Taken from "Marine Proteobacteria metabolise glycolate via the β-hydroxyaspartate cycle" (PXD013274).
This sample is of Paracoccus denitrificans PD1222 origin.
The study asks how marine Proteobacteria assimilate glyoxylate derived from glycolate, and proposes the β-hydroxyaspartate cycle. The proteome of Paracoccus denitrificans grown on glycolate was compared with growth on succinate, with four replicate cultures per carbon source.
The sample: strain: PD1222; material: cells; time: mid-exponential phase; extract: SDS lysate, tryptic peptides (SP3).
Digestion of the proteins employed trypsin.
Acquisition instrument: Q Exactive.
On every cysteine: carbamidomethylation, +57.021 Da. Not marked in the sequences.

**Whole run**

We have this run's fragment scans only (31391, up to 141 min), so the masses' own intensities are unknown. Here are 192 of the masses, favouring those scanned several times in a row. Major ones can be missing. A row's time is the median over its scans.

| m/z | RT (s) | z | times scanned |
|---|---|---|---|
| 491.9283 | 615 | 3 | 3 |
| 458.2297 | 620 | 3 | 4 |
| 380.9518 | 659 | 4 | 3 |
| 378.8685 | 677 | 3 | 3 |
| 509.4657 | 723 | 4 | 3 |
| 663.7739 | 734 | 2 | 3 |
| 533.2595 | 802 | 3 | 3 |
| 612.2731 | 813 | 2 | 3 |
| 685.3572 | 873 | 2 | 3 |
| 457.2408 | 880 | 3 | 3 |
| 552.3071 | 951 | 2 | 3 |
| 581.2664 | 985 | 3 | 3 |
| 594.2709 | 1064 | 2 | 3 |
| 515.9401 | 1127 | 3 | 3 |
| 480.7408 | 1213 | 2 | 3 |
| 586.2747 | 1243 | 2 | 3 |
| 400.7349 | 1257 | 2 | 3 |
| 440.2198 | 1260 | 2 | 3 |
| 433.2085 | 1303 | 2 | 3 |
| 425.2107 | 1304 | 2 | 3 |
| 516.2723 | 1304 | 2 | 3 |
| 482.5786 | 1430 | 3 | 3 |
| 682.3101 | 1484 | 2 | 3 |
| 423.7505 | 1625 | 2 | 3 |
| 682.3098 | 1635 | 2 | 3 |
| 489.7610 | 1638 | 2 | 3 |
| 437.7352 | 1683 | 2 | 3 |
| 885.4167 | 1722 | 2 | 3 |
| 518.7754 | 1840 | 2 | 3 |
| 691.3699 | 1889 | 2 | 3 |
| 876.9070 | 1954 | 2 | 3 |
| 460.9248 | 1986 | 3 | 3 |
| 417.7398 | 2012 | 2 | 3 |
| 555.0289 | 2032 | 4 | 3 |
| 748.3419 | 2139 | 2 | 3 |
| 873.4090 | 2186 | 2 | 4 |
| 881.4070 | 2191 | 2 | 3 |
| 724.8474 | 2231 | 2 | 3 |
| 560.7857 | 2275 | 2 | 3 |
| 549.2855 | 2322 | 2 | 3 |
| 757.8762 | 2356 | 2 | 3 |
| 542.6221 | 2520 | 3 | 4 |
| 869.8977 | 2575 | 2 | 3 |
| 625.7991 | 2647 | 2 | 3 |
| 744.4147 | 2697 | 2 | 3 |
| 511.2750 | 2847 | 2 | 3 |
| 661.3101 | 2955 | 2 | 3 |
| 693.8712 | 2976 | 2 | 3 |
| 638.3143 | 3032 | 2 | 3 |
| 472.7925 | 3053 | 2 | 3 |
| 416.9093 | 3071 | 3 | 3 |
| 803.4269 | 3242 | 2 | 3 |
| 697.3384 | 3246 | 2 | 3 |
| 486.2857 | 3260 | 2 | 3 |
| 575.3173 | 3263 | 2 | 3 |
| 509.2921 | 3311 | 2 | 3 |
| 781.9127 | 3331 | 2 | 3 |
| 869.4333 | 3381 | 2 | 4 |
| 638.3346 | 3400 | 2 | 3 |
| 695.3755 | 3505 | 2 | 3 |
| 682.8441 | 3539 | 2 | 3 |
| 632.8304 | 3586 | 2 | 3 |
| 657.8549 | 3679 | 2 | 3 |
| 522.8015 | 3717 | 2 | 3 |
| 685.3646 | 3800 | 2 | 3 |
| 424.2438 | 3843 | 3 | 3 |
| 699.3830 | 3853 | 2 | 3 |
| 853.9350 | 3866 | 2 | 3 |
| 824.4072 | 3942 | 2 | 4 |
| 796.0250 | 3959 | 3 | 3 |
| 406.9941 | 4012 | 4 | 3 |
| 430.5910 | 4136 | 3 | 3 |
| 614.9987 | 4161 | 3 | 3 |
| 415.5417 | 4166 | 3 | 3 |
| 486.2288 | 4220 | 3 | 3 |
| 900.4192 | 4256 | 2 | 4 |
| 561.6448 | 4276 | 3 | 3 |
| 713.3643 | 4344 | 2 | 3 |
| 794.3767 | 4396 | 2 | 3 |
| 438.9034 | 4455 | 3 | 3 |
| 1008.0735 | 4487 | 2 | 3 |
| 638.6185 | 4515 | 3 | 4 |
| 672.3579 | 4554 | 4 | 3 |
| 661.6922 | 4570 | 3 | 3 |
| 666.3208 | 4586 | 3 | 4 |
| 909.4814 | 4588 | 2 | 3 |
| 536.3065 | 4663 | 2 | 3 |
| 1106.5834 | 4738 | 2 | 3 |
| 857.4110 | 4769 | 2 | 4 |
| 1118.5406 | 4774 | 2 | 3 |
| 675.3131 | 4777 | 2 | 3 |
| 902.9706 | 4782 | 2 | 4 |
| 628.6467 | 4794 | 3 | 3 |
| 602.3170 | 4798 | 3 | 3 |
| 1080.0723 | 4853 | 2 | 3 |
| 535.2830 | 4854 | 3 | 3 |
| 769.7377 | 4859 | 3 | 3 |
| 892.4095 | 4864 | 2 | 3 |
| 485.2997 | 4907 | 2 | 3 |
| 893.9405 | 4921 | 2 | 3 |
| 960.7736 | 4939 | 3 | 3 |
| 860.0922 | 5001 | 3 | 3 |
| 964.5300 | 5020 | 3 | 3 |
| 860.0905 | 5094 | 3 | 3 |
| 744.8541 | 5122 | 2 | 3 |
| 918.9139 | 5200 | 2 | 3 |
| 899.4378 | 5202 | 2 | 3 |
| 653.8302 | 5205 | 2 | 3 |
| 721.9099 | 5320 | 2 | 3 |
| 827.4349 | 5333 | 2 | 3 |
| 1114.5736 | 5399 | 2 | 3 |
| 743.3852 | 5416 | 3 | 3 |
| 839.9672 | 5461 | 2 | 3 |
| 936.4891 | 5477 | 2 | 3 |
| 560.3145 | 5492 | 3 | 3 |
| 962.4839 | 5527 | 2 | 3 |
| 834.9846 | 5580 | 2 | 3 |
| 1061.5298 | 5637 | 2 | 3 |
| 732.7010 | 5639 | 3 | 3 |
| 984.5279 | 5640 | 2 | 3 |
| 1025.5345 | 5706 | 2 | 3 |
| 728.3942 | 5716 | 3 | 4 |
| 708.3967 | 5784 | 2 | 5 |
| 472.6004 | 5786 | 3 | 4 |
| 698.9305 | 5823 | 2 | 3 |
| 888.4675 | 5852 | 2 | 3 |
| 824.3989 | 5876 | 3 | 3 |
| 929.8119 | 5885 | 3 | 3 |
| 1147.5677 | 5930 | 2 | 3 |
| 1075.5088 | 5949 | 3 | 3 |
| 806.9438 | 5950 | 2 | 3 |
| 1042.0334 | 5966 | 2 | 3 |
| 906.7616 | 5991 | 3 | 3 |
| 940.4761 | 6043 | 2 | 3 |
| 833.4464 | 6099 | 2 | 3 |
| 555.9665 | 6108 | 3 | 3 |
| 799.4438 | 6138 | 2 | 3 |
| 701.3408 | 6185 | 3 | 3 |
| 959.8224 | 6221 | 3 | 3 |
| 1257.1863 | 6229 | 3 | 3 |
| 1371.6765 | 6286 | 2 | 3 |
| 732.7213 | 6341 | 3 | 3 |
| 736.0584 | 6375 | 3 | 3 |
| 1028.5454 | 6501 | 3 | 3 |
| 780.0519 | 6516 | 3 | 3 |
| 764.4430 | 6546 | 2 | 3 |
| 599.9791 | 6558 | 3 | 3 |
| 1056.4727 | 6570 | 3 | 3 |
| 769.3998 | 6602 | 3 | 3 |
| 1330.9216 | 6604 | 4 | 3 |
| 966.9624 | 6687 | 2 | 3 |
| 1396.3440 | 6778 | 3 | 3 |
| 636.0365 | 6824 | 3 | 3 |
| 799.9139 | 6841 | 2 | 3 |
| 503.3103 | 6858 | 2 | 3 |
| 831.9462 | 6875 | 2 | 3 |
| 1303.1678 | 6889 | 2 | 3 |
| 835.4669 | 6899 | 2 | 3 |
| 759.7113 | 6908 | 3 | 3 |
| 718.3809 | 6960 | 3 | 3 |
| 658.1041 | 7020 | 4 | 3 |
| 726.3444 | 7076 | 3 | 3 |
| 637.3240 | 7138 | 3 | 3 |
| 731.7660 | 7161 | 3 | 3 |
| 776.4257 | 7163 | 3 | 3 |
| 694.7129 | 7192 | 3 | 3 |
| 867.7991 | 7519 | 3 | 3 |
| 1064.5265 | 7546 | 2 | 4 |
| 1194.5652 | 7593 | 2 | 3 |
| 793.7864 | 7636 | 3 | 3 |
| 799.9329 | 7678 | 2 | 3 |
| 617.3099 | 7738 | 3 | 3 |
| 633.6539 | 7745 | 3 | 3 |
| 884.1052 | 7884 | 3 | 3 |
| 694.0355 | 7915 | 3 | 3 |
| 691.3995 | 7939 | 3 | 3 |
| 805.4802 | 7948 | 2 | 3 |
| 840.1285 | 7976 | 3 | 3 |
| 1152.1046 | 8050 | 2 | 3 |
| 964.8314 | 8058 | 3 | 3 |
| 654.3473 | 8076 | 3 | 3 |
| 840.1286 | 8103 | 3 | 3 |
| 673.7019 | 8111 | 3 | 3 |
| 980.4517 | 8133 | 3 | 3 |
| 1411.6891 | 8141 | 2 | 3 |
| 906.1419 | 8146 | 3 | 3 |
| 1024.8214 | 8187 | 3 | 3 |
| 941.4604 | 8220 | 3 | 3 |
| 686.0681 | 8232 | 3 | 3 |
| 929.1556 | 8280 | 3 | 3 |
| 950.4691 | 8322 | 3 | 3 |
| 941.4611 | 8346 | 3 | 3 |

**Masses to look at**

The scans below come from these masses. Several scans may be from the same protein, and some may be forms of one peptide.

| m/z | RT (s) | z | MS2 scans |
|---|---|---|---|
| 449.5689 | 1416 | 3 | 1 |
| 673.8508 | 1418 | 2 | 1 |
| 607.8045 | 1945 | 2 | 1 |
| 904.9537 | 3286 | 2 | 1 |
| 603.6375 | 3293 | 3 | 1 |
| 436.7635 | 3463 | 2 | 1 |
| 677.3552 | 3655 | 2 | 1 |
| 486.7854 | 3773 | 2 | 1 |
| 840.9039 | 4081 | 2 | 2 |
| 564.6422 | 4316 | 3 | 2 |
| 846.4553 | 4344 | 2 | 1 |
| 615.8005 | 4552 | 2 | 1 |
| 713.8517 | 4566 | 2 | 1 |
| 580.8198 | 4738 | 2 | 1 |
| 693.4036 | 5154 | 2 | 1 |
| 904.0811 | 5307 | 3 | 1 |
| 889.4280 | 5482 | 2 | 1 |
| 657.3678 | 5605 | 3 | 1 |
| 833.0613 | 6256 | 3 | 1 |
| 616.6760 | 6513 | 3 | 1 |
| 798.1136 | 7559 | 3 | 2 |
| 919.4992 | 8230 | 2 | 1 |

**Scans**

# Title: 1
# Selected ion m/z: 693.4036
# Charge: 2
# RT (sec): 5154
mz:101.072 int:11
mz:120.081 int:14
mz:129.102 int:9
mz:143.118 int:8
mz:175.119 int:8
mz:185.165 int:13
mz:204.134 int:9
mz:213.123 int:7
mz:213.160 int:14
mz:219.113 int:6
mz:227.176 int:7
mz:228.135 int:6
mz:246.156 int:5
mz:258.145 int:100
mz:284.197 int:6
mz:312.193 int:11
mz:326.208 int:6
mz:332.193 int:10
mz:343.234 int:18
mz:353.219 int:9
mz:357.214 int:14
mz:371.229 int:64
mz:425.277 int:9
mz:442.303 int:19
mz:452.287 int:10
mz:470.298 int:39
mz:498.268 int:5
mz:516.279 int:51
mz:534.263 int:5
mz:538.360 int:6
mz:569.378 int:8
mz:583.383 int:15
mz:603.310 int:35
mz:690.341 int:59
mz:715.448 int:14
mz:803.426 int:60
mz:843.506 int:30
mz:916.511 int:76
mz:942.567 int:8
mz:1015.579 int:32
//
Peptide: SGLLVILSSPSGAGK
Conf.: very strong
From: Guanylate kinase (gmk, A1B908)
Assigned peaks:
204.134,y2
332.193,y4
516.279,y6
603.310,y7
690.341,y8
803.426,y9
916.511,y10
1015.579,y11
258.145,b3
371.229,b4
470.298,b5
583.383,b6
129.102,y1-H2O
498.268,y6-H2O
353.219,b4-H2O
452.287,b5-H2O
343.234,a4
442.303,a5
185.165,int LV-CO
213.160,int LV
227.176,int LL
284.197,int GLL

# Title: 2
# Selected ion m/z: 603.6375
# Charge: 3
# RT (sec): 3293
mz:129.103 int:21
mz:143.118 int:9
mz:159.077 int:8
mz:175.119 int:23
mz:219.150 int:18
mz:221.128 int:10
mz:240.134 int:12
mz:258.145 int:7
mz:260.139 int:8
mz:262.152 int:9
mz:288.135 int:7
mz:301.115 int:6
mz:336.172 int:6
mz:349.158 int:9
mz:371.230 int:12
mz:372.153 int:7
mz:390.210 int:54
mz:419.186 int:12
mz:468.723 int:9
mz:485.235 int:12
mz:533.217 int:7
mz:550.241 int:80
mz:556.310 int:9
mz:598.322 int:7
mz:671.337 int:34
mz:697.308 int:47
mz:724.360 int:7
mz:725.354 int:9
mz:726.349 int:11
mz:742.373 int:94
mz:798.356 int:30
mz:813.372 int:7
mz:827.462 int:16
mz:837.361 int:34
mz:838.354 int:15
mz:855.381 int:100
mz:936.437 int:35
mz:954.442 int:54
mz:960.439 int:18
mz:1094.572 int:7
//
Peptide: KELGQDAIVGTFCGASR
Conf.: very strong
From: Thiamine monophosphate synthase (Pden_3697, A1B8C0)
Assigned peaks:
175.119,y1
262.152,y2
390.210,y4
550.241,y5
697.308,y6
349.158,y6^2
798.356,y7
855.381,y8
954.442,y9
258.145,b2
371.230,b3
556.310,b5
671.337,b6
336.172,b6^2
742.373,b7
533.217,y5-NH3
837.361,y8-H2O
838.354,y8-NH3
419.186,y8-H2O^2
936.437,y9-H2O
468.723,y9-H2O^2
240.134,b2-H2O
724.360,b7-H2O
725.354,b7-NH3
159.077,int GT
301.115,int GQD
372.153,int GQDA

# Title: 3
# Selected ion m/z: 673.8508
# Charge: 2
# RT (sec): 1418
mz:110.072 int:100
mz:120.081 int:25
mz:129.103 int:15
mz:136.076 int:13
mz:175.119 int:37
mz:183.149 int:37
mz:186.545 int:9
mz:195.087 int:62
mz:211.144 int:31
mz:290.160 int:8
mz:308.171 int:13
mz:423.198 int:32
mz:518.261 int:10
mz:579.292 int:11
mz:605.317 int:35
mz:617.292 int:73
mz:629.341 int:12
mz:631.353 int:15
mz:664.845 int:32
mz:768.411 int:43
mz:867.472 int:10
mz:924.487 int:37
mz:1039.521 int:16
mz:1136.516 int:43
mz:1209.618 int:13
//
Peptide: HGLDGVHLTNGAR
Conf.: very strong
From: Thiamine monophosphate synthase (Pden_3697, A1B8C0)
Assigned peaks:
175.119,y1
518.261,y5
631.353,y6
768.411,y7
867.472,y8
924.487,y9
1039.521,y10
1209.618,y12
605.317,y12^2
195.087,b2
308.171,b3
423.198,b4
579.292,b6
290.160,b3-H2O
664.845,parent-H2O^2
110.072,immonium H

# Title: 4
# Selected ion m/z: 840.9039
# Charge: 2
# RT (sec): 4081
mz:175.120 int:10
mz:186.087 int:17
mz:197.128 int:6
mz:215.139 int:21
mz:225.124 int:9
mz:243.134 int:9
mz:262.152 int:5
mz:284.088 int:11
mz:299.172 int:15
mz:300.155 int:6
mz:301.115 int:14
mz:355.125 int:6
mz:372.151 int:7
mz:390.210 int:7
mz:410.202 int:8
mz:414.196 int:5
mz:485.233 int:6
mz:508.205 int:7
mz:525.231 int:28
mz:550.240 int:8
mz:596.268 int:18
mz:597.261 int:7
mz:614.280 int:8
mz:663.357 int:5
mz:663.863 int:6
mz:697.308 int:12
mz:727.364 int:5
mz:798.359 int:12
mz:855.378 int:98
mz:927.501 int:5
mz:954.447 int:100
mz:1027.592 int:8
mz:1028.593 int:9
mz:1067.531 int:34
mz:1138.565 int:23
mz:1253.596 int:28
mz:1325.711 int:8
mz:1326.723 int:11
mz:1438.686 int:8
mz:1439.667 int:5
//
Compared with scan 2, the neutral mass is about 128.10 Da lighter. Shared peaks include scan 2's y1, y2, y4, y5, y6, y7, y8 and y9. Shifted by that mass: scan 2's b3 to 243.134 (b2 here), b7 to 614.280 (b6 here).
Peptide: ELGQDAIVGTFCGASR
Conf.: very strong
From: Thiamine monophosphate synthase (Pden_3697, A1B8C0)
Assigned peaks:
175.120,y1
262.152,y2
390.210,y4
550.240,y5
697.308,y6
798.359,y7
855.378,y8
954.447,y9
1067.531,y10
1138.565,y11
1253.596,y12
1438.686,y14
243.134,b2
300.155,b3
614.280,b6
727.364,b7
225.124,b2-H2O
410.202,b4-H2O
525.231,b5-H2O
596.268,b6-H2O
215.139,a2
186.087,int GQ
299.172,int LGQ
301.115,int GQD
372.151,int GQDA
414.196,int LGQD

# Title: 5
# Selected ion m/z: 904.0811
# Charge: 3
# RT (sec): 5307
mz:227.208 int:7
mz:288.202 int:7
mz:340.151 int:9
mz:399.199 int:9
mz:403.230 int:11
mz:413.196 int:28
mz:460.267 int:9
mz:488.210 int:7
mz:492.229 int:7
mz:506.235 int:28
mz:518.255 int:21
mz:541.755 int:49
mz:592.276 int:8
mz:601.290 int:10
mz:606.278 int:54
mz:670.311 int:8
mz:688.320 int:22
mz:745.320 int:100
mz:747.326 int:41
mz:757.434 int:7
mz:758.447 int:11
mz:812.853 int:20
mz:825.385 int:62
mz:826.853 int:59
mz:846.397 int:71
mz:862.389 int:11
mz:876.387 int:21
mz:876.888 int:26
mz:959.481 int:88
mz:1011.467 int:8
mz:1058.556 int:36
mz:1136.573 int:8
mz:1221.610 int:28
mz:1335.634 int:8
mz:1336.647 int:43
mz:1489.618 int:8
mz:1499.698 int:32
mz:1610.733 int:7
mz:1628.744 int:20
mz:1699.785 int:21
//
Peptide: SRDEISHWAEYDYVIVNDDLDR
Conf.: very strong
From: Guanylate kinase (gmk, A1B908)
Assigned peaks:
403.230,y3
518.255,y4
747.326,y6
846.397,y7
959.481,y8
1058.556,y9
1221.610,y10
1336.647,y11
1499.698,y12
1628.744,y13
1699.785,y14
488.210,b4
601.290,b5
688.320,b6
825.385,b7
413.196,b7^2
1011.467,b8
506.235,b8^2
541.755,b9^2
606.278,b10^2
1489.618,b12
745.320,b12^2
826.853,b13^2
876.387,b14^2
1610.733,y13-H2O
670.311,b6-H2O
876.888,b14^2 M+1

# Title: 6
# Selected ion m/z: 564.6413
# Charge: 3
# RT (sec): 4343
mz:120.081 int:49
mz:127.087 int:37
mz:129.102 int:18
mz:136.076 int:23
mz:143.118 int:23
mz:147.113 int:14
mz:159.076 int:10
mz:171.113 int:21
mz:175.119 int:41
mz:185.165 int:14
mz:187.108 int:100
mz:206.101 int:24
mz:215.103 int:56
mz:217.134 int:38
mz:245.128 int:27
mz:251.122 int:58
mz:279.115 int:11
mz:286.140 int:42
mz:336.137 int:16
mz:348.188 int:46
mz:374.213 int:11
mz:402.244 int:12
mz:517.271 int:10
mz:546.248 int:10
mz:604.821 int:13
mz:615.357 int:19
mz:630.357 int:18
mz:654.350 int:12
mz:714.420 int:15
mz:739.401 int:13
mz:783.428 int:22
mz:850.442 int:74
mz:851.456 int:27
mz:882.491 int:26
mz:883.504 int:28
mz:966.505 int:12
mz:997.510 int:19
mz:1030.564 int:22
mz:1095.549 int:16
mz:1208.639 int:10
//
Peptide: DVAVVIEDHVQLAQR
Conf.: very strong
From: Thiamine monophosphate synthase (Pden_3697, A1B8C0)
Assigned peaks:
175.119,y1
374.213,y3
615.357,y5
714.420,y6
966.505,y8
1095.549,y9
1208.639,y10
604.821,y10^2
654.350,y11^2
739.401,y13^2
215.103,b2
286.140,b3
187.108,a2

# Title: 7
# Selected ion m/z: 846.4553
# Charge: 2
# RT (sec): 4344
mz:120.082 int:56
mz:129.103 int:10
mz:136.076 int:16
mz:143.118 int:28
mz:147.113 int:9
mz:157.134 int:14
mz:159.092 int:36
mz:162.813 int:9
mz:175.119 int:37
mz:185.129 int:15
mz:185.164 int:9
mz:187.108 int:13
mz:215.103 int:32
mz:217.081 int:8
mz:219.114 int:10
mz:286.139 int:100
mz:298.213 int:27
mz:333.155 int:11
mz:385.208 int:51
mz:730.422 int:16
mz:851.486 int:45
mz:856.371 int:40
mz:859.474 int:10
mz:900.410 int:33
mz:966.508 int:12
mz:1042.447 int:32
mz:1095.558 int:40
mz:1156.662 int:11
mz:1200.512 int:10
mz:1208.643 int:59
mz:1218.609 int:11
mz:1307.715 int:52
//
The same neutral mass as scan 6, in a different charge state and at about the same time. Shared peaks include scan 6's b2, b3, y1, y8, y9 and y10.
Peptide: DVAVVIEDHVQLAQR
Conf.: very strong
From: Thiamine monophosphate synthase (Pden_3697, A1B8C0)
Assigned peaks:
175.119,y1
851.486,y7
966.508,y8
1095.558,y9
1208.643,y10
1307.715,y11
215.103,b2
286.139,b3
385.208,b4
187.108,a2
157.134,int LA-CO
185.129,int LA
Likely co-fragmented peptide: RGEDEALEFTTSSAWGASYESDK, 3+, precursor 846.04. Ions: y1 147.113, y8 856.371, b8 900.410, y9 1042.447, y11 1200.512

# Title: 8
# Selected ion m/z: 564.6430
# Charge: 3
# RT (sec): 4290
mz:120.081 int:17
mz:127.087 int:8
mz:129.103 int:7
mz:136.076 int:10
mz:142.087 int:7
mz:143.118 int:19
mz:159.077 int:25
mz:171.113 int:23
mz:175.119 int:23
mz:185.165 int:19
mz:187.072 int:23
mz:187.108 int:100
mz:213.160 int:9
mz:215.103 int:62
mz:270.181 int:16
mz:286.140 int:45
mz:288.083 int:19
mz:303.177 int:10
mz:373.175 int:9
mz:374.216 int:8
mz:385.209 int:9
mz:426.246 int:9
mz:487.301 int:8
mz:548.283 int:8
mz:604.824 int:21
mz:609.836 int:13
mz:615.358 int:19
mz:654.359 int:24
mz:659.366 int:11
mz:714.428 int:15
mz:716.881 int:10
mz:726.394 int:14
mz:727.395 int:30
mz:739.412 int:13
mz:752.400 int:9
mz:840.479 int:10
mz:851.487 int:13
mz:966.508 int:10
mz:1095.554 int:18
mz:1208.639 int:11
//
The same precursor as scan 6. Shared peaks include that scan's y5, y6, y8, y9, y10, y10^2, y11^2 and y13^2.
Peptide: DVAVVIEDHVQLAQR
Conf.: very strong
From: Thiamine monophosphate synthase (Pden_3697, A1B8C0)
Assigned peaks:
175.119,y1
303.177,y2
374.216,y3
487.301,y4
615.358,y5
714.428,y6
851.487,y7
426.246,y7^2
966.508,y8
1095.554,y9
548.283,y9^2
1208.639,y10
604.824,y10^2
654.359,y11^2
739.412,y13^2
215.103,b2
286.140,b3
385.209,b4
187.108,a2
143.118,int VA-CO
171.113,int VA
185.165,int VI-CO
213.160,int VI
270.181,int VAV

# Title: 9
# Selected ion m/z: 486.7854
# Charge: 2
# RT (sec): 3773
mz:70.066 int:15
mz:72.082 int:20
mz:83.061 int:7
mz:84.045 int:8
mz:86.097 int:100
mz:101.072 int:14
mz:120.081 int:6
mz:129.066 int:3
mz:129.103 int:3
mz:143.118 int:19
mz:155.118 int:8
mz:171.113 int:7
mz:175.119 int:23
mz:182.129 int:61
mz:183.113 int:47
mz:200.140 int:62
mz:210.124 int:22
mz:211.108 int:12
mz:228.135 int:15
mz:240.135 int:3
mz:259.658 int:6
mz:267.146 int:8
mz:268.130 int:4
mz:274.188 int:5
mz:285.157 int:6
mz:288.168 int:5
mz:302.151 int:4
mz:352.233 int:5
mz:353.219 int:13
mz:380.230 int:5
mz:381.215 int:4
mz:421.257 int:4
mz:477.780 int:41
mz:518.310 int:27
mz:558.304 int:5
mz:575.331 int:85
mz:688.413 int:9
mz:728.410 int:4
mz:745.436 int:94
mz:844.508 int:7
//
Peptide: QVGLGPFVR
Conf.: very strong
From: Guanylate kinase (gmk, A1B908)
Assigned peaks:
175.119,y1
274.188,y2
421.257,y3
518.310,y4
259.658,y4^2
575.331,y5
288.168,y5^2
688.413,y6
745.436,y7
844.508,y8
228.135,b2
285.157,b3
558.304,y5-NH3
728.410,y7-NH3
210.124,b2-H2O
211.108,b2-NH3
267.146,b3-H2O
268.130,b3-NH3
380.230,b4-H2O
381.215,b4-NH3
101.072,a1
200.140,a2
477.780,parent-H2O^2
143.118,int GL-CO
171.113,int GL
302.151,int GPF
70.066,immonium P
72.082,immonium V
84.045,immonium Q-NH3
86.097,immonium L/I
120.081,immonium F

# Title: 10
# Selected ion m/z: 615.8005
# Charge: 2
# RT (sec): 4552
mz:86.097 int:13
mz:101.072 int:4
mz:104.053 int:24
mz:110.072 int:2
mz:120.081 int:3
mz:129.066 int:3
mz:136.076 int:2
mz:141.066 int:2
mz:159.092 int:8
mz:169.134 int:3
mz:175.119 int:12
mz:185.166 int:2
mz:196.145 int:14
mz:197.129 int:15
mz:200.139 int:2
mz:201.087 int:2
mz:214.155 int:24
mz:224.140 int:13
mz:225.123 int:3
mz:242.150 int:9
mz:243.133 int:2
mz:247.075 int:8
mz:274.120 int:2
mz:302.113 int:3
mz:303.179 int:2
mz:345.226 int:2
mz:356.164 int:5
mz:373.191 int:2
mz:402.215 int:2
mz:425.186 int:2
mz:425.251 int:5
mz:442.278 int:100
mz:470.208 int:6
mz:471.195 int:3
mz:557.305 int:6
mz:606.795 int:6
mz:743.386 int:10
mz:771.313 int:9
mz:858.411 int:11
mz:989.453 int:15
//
Peptide: QLMDWDPGLR
Conf.: very strong
From: Guanylate kinase (gmk, A1B908)
Assigned peaks:
175.119,y1
345.226,y3
442.278,y4
557.305,y5
743.386,y6
858.411,y7
989.453,y8
242.150,b2
373.191,b3
425.251,y4-NH3
224.140,b2-H2O
225.123,b2-NH3
356.164,b3-NH3
470.208,b4-H2O
471.195,b4-NH3
771.313,b6-H2O
101.072,a1
214.155,a2
606.795,parent-H2O^2
247.075,int MD
274.120,int DW-CO
302.113,int DW
86.097,immonium L/I
104.053,immonium M
159.092,immonium W

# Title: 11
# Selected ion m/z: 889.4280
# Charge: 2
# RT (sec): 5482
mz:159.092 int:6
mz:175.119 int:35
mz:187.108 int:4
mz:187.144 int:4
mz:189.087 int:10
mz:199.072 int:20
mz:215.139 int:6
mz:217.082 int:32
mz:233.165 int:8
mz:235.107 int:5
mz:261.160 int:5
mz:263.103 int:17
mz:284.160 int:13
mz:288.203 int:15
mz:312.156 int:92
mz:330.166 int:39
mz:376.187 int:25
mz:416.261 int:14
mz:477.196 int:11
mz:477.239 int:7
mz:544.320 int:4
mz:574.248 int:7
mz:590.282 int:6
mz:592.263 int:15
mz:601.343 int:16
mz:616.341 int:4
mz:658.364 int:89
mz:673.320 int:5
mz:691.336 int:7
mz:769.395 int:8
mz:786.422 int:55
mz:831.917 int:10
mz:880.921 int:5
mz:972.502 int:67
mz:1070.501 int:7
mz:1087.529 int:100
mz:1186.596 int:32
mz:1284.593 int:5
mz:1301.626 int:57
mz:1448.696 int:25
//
Peptide: DTLFDVDWQGGQQIR
Conf.: moderate
Also possible: DTIFDVDWQGGQQIR [very weak]
Mass alone cannot separate the I and L versions.
From: Guanylate kinase (gmk, A1B908)
Assigned peaks for the first candidate:
175.119,y1
288.203,y2
416.261,y3
544.320,y4
601.343,y5
658.364,y6
786.422,y7
972.502,y8
1087.529,y9
1186.596,y10
1301.626,y11
1448.696,y12
831.917,y14^2
217.082,b2
330.166,b3
477.239,b4
592.263,b5
691.336,b6
769.395,y7-NH3
1070.501,y9-NH3
1284.593,y11-NH3
199.072,b2-H2O
312.156,b3-H2O
574.248,b5-H2O
673.320,b6-H2O
189.087,a2
880.921,parent-NH3^2
187.144,int TL-CO
215.139,int TL
233.165,int LF-CO
235.107,int FD-CO
261.160,int LF
263.103,int FD
376.187,int LFD
477.196,int FDVD
159.092,immonium W

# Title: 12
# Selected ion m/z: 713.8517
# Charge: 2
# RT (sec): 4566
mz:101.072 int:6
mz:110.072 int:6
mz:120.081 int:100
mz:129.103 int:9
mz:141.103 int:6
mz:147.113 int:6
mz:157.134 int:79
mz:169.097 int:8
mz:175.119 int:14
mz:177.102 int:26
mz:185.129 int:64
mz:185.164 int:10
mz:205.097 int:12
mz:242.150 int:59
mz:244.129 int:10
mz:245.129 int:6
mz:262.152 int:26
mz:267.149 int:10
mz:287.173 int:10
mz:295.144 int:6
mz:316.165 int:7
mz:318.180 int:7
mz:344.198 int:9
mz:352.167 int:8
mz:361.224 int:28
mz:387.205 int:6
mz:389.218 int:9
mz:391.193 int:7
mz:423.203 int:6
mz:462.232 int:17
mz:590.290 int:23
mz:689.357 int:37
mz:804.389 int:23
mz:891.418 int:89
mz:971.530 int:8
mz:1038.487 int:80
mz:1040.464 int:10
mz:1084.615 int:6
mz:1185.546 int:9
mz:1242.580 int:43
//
Peptide: ALGFFSDVQAESR
Conf.: strong
Assigned peaks:
175.119,y1
262.152,y2
391.193,y3
462.232,y4
590.290,y5
689.357,y6
804.389,y7
891.418,y8
1038.487,y9
1185.546,y10
1242.580,y11
185.129,b2
242.150,b3
389.218,b4
245.129,y2-NH3
157.134,a2
361.224,a4
177.102,int GF-CO
205.097,int GF
267.149,int FF-CO
295.144,int FF
318.180,int LGF
352.167,int GFF
101.072,immonium Q
120.081,immonium F

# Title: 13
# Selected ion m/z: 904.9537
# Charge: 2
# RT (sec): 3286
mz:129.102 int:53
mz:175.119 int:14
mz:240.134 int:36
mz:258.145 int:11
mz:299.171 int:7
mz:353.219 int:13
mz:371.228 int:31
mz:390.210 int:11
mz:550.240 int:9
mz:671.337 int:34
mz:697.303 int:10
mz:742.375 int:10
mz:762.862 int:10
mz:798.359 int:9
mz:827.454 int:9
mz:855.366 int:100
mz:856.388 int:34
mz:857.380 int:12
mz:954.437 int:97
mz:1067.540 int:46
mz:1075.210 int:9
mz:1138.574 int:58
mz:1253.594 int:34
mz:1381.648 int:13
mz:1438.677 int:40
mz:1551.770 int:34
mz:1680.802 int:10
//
Same neutral mass as scan 2, in a different charge state and at about the same time. Shared peaks include scan 2's b7, y1, y4, y5, y6, y7, y8 and y9.
Peptide: KELGQDAIVGTFCGASR
Conf.: very strong
From: Thiamine monophosphate synthase (Pden_3697, A1B8C0)
Assigned peaks:
175.119,y1
390.210,y4
550.240,y5
697.303,y6
798.359,y7
855.366,y8
954.437,y9
1067.540,y10
1138.574,y11
1253.594,y12
1381.648,y13
1438.677,y14
1551.770,y15
1680.802,y16
258.145,b2
371.228,b3
671.337,b6
742.375,b7
240.134,b2-H2O
353.219,b3-H2O
299.171,int LGQ

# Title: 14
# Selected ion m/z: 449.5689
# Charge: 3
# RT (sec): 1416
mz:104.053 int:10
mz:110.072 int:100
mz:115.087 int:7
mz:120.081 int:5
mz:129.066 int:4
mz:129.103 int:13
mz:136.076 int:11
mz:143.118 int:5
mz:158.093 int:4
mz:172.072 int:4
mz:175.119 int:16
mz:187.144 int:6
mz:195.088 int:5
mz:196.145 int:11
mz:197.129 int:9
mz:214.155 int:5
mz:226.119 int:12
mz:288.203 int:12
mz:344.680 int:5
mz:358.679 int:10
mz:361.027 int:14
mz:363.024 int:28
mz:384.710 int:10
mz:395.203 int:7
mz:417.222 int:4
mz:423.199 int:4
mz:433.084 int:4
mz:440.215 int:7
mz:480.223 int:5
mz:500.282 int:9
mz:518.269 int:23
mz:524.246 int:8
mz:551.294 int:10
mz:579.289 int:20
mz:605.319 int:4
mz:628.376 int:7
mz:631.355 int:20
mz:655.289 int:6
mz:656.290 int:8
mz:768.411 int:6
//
Same neutral mass as scan 3, in a different charge state and at about the same time. Recurring here: that scan's b2, b4, b6, y1, y5, y6, y7 and y12^2.
Peptide: HGLDGVHLTNGAR
Conf.: very strong
From: Thiamine monophosphate synthase (Pden_3697, A1B8C0)
Assigned peaks:
175.119,y1
417.222,y4
518.269,y5
631.355,y6
768.411,y7
384.710,y7^2
605.319,y12^2
195.088,b2
423.199,b4
480.223,b5
579.289,b6
358.679,b7^2
158.093,y1-NH3
395.203,a4
551.294,a6
129.066,int GA
172.072,int NG
110.072,immonium H

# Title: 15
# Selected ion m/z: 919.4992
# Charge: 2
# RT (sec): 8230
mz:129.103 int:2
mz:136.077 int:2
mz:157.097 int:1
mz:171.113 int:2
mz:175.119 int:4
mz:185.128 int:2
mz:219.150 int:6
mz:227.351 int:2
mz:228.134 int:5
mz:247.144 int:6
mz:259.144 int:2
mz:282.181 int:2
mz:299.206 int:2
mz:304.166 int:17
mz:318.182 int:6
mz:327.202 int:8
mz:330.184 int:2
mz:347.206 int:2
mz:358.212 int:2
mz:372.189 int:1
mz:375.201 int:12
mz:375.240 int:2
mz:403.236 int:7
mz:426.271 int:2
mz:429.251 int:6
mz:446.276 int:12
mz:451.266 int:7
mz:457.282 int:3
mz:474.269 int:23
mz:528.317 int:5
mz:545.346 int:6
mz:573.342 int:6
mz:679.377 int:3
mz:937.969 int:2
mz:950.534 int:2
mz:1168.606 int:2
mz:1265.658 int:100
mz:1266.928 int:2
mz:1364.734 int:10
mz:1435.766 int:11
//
Peptide: GVFVAVPSMASILDIYR
Conf.: very strong
From: Transcriptional regulator, GntR family (Pden_0318, A1AYT8)
Assigned peaks:
175.119,y1
451.266,y3
679.377,y5
950.534,y8
1168.606,y10
1265.658,y11
1364.734,y12
1435.766,y13
157.097,b2
304.166,b3
403.236,b4
474.269,b5
573.342,b6
129.103,a2
375.240,a4
446.276,a5
545.346,a6
171.113,int VA
219.150,int VF-CO
247.144,int VF
318.182,int FVA
136.077,immonium Y

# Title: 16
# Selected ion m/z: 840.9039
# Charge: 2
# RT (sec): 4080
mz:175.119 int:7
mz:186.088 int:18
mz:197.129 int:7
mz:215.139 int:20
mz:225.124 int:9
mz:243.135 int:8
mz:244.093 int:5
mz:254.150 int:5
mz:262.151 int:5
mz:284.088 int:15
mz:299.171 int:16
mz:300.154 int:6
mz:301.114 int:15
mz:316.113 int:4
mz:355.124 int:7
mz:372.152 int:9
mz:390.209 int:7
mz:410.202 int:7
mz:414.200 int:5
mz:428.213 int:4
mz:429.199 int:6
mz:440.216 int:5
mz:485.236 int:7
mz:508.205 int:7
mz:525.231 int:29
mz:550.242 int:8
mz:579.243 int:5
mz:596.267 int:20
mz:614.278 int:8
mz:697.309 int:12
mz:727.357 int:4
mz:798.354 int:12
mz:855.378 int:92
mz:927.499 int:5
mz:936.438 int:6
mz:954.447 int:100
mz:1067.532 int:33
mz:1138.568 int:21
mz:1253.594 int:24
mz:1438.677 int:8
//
The same precursor as scan 4 and at about the same time. The peaks in common include scan 4's y6, y7, y8, y9, y10, y11, y12 and y14.
Peptide: ELGQDAIVGTFCGASR
Conf.: very strong
From: Thiamine monophosphate synthase (Pden_3697, A1B8C0)
Assigned peaks:
175.119,y1
262.151,y2
390.209,y4
550.242,y5
697.309,y6
798.354,y7
855.378,y8
954.447,y9
1067.532,y10
1138.568,y11
1253.594,y12
1438.677,y14
243.135,b2
300.154,b3
428.213,b4
614.278,b6
727.357,b7
936.438,y9-H2O
225.124,b2-H2O
410.202,b4-H2O
525.231,b5-H2O
596.267,b6-H2O
215.139,a2
186.088,int GQ
244.093,int QD
299.171,int LGQ
301.114,int GQD
372.152,int GQDA
414.200,int LGQD

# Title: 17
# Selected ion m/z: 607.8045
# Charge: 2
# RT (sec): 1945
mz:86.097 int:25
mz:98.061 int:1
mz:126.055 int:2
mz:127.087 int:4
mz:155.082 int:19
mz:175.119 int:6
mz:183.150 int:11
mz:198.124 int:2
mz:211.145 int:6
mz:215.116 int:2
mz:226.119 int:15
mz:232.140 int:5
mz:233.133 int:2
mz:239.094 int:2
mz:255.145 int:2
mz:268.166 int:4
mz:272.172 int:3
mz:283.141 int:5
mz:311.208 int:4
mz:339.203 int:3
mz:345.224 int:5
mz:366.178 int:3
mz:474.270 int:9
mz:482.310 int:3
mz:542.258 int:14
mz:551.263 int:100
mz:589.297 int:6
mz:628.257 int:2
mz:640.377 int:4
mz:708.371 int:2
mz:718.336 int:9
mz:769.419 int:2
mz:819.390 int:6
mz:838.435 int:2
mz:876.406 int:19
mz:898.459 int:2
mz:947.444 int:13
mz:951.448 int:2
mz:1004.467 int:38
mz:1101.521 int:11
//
Peptide: IPGAGTEDELGR
Conf.: very strong
From: Thiamine monophosphate synthase (Pden_3697, A1B8C0)
Assigned peaks:
175.119,y1
232.140,y2
345.224,y3
474.270,y4
589.297,y5
718.336,y6
819.390,y7
876.406,y8
947.444,y9
1004.467,y10
1101.521,y11
551.263,y11^2
211.145,b2
268.166,b3
339.203,b4
215.116,y2-NH3
542.258,y11-H2O^2
183.150,a2
311.208,a4
127.087,int PG-CO
155.082,int PG
226.119,int PGA
283.141,int PGAG
86.097,immonium L/I

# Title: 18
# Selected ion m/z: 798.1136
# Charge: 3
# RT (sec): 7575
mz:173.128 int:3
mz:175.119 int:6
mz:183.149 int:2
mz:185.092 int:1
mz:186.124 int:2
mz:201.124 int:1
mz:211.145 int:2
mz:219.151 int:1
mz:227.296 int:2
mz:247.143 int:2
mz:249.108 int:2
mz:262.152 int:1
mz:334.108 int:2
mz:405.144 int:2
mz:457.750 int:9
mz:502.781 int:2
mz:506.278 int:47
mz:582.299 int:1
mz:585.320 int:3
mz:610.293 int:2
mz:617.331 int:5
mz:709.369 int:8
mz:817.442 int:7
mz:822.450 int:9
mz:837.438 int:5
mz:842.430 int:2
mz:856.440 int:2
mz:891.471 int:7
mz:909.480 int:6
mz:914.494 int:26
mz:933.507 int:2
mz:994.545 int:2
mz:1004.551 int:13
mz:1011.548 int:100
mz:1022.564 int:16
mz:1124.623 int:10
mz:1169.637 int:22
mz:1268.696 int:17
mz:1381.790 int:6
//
Peptide: ASSLGGHVISIFVLPPSLAELER
Conf.: very strong
From: Guanylate kinase (gmk, A1B908)
Assigned peaks:
175.119,y1
617.331,y5
817.442,y7
914.494,y8
457.750,y8^2
1011.548,y9
506.278,y9^2
1124.623,y10
610.293,b7
709.369,b8
822.450,b9
909.480,b10
1022.564,b11
1169.637,b12
585.320,b12^2
1268.696,b13
1381.790,b14
891.471,b10-H2O
1004.551,b11-H2O
502.781,b11-H2O^2
582.299,a7
173.128,int SL-CO
183.149,int LP-CO
185.092,int PS
201.124,int SL
211.145,int LP
219.151,int FV-CO
247.143,int FV

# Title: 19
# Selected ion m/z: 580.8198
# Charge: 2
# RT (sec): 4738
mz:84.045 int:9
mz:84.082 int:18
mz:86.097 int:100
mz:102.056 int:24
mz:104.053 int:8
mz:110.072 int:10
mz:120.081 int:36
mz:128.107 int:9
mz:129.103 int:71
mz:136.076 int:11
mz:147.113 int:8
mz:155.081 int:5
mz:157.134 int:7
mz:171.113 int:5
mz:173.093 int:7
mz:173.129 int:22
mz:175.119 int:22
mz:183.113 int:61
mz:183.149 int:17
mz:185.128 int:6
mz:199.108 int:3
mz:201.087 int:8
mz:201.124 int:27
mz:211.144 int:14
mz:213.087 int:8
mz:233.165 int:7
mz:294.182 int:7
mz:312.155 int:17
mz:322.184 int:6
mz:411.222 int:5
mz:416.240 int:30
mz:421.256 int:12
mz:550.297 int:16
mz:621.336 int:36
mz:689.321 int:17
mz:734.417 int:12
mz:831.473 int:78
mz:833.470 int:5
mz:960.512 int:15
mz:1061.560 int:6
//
Peptide: VTEPLAEVFR
Conf.: very strong
From: Uncharacterized protein (Pden_4762, A1BBC9)
Assigned peaks:
175.119,y1
322.184,y2
421.256,y3
550.297,y4
621.336,y5
734.417,y6
831.473,y7
416.240,y7^2
960.512,y8
1061.560,y9
201.124,b2
183.113,b2-H2O
312.155,b3-H2O
173.129,a2
157.134,int LA-CO
173.093,int AE-CO
183.149,int PL-CO
185.128,int LA
201.087,int AE
211.144,int PL
411.222,int EPLA
84.045,immonium E-H2O
86.097,immonium L/I
102.056,immonium E
120.081,immonium F

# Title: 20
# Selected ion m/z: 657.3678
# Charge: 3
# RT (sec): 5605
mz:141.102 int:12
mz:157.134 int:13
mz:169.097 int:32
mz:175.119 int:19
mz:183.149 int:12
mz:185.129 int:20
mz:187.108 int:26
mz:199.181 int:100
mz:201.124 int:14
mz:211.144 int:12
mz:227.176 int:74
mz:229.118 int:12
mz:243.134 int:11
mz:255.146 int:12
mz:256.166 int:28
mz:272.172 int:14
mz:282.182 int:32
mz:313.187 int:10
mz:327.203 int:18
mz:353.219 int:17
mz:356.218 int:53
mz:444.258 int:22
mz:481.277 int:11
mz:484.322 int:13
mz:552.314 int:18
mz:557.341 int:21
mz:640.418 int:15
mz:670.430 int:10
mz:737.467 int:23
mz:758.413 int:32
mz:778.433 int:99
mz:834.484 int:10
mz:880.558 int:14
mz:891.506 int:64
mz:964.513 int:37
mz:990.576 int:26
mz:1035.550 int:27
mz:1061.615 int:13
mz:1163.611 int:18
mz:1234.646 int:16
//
Peptide: LIEVPALAQAWPGHAAVAR
Conf.: very strong
From: Transcriptional regulator, GntR family (Pden_0318, A1AYT8)
Assigned peaks:
175.119,y1
778.433,y8
964.513,y9
1035.550,y10
1163.611,y11
1234.646,y12
758.413,y15^2
227.176,b2
356.218,b3
199.181,a2
141.102,int PA-CO
157.134,int AL-CO
169.097,int PA
185.129,int AL
201.124,int EV-CO
229.118,int EV
243.134,int IE
256.166,int ALA
282.182,int PAL
313.187,int LAQ
353.219,int PALA
481.277,int PALAQ
552.314,int PALAQA

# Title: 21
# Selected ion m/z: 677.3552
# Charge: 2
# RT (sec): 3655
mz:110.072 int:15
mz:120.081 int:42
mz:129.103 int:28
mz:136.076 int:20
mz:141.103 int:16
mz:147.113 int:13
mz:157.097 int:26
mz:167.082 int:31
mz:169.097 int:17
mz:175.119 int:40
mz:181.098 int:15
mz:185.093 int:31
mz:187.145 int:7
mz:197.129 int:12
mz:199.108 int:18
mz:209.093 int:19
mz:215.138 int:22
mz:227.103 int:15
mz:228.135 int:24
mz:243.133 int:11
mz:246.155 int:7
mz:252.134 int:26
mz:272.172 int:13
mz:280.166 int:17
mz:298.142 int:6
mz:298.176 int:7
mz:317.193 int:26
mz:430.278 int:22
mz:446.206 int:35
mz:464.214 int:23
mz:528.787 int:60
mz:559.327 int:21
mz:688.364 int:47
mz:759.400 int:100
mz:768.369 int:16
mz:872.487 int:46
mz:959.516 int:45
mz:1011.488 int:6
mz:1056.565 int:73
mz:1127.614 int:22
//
Peptide: EPAPSLAEEIAAR
Conf.: very strong
From: Transcriptional regulator, GntR family (Pden_0318, A1AYT8)
Assigned peaks:
175.119,y1
246.155,y2
317.193,y3
430.278,y4
559.327,y5
688.364,y6
759.400,y7
872.487,y8
959.516,y9
1056.565,y10
528.787,y10^2
1127.614,y11
227.103,b2
298.142,b3
209.093,b2-H2O
464.214,b5-H2O
199.108,a2
141.103,int PA-CO
157.097,int PS-CO
167.082,int PS-H2O
169.097,int PA
185.093,int PS
215.138,int EI-CO
243.133,int EI
280.166,int PSL-H2O
298.176,int PSL

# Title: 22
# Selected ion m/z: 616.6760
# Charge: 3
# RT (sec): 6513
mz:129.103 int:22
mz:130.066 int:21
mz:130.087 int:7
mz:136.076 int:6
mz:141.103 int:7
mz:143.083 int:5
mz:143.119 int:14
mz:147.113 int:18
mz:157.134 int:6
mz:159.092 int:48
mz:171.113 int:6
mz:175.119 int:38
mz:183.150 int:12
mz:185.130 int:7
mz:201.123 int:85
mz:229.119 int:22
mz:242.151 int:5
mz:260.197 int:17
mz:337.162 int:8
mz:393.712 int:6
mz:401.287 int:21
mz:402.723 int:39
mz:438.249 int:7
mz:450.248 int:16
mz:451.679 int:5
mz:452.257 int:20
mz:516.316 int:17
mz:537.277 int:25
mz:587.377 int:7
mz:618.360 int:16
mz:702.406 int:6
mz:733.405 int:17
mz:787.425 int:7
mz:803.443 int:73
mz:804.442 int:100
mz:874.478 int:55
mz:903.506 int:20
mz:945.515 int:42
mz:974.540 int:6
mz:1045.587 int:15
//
Peptide: AQHLSPVAVAAWTDLLR
Conf.: very strong
From: Uncharacterized protein (Pden_4762, A1BBC9)
Assigned peaks:
175.119,y1
401.287,y3
516.316,y4
803.443,y6
874.478,y7
945.515,y8
337.162,b3
450.248,b4
537.277,b5
733.405,b7
804.442,b8
402.723,b8^2
903.506,b9
452.257,b9^2
974.540,b10
1045.587,b11
393.712,b8-H2O^2
143.083,int AA
143.119,int VA-CO
171.113,int VA
201.123,int LS
229.119,int DL
242.151,int AVA
159.092,immonium W

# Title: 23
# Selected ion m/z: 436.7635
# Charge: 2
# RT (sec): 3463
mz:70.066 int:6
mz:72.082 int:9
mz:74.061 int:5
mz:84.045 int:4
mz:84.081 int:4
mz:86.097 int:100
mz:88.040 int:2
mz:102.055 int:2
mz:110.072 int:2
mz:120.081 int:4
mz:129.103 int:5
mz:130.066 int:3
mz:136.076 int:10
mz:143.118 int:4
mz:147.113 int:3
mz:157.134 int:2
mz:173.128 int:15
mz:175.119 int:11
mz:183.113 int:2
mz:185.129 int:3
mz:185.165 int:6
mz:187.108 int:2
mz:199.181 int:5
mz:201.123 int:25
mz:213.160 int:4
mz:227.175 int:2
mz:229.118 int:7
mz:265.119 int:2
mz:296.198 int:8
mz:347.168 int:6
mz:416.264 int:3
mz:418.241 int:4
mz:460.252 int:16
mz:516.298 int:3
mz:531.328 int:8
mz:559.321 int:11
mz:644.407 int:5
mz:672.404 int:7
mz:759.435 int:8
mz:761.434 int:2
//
Peptide: LSLVLGDR
Conf.: very strong
From: Uncharacterized protein (Pden_4762, A1BBC9)
Assigned peaks:
175.119,y1
347.168,y3
460.252,y4
559.321,y5
672.404,y6
759.435,y7
201.123,b2
183.113,b2-H2O
296.198,b3-H2O
173.128,a2
185.165,int LV-CO
213.160,int LV
72.082,immonium V
86.097,immonium L/I
88.040,immonium D

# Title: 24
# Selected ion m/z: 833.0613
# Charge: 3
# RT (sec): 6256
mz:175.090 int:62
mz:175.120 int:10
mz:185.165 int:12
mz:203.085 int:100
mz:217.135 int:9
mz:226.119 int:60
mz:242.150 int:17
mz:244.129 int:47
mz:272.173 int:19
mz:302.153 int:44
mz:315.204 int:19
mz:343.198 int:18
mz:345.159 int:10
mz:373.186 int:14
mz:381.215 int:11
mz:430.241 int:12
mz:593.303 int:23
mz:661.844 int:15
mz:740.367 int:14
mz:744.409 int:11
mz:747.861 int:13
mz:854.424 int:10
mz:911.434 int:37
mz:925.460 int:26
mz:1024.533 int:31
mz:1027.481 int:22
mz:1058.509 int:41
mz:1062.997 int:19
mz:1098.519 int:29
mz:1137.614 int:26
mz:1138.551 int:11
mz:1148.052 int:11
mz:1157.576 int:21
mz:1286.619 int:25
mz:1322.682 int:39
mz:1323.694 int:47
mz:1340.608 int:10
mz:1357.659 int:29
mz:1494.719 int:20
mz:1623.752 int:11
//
Peptide: AMVAAGEMLEHAEVFGNFYGTPR
Conf.: very strong
From: Guanylate kinase (gmk, A1B908)
Assigned peaks:
175.120,y1
272.173,y2
430.241,y4
593.303,y5
740.367,y6
854.424,y7
911.434,y8
1058.509,y9
1157.576,y10
1286.619,y11
1357.659,y12
1494.719,y13
747.861,y13^2
1623.752,y14
1027.481,y18^2
1098.519,y20^2
1148.052,y21^2
203.085,b2
302.153,b3
373.186,b4
1340.608,b13
1062.997,b20^2
175.090,a2
242.150,int VAA

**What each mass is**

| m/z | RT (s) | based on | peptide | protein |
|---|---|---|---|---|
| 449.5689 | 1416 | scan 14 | HGLDGVHLTNGAR | Thiamine monophosphate synthase (A1B8C0) |
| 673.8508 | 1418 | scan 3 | HGLDGVHLTNGAR | Thiamine monophosphate synthase (A1B8C0) |
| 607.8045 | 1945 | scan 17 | IPGAGTEDELGR | Thiamine monophosphate synthase (A1B8C0) |
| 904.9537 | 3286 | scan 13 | KELGQDAIVGTFCGASR | Thiamine monophosphate synthase (A1B8C0) |
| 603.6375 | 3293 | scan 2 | KELGQDAIVGTFCGASR | Thiamine monophosphate synthase (A1B8C0) |
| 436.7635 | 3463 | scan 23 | LSLVLGDR | Uncharacterized protein (A1BBC9) |
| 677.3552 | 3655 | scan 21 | EPAPSLAEEIAAR | Transcriptional regulator, GntR family (A1AYT8) |
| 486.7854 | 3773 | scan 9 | QVGLGPFVR | gmk |
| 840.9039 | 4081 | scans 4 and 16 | ELGQDAIVGTFCGASR | Thiamine monophosphate synthase (A1B8C0) |
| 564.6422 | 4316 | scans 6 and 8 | DVAVVIEDHVQLAQR | Thiamine monophosphate synthase (A1B8C0) |
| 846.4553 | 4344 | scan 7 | DVAVVIEDHVQLAQR | Thiamine monophosphate synthase (A1B8C0) |
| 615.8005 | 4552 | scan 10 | QLMDWDPGLR | gmk |
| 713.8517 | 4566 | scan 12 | ALGFFSDVQAESR | - |
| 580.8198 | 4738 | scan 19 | VTEPLAEVFR | Uncharacterized protein (A1BBC9) |
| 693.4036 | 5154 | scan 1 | SGLLVILSSPSGAGK | gmk |
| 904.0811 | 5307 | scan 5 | SRDEISHWAEYDYVIVNDDLDR | gmk |
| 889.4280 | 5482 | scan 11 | DTLFDVDWQGGQQIR (I or L uncertain) | gmk |
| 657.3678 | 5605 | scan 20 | LIEVPALAQAWPGHAAVAR | Transcriptional regulator, GntR family (A1AYT8) |
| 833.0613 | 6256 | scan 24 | AMVAAGEMLEHAEVFGNFYGTPR | gmk |
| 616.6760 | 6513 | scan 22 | AQHLSPVAVAAWTDLLR | Uncharacterized protein (A1BBC9) |
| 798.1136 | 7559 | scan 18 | ASSLGGHVISIFVLPPSLAELER | gmk |
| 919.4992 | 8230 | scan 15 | GVFVAVPSMASILDIYR | Transcriptional regulator, GntR family (A1AYT8) |

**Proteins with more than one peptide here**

- Scans 1, 5, 9, 10, 11, 18 and 24: 7 peptides of Guanylate kinase (gmk, A1B908). These scans cover residues 6-20, 26-35, 65-87, 99-136, 156-177 and 196-204 of its 212 residues.
- Scans 2, 3, 4, 6, 7, 8, 13, 14, 16 and 17: 5 peptides of Thiamine monophosphate synthase (Pden_3697, A1B8C0). These scans cover residues 41-52, 65-92 and 99-115 of its 203 residues.
- Scans 15, 20 and 21: 3 peptides of Transcriptional regulator, GntR family (Pden_0318, A1AYT8). These scans cover residues 6-18, 70-86 and 90-108 of its 218 residues.
- Scans 19, 22 and 23: 3 peptides of Uncharacterized protein (Pden_4762, A1BBC9). These scans cover residues 2-18 and 160-177 of its 338 residues.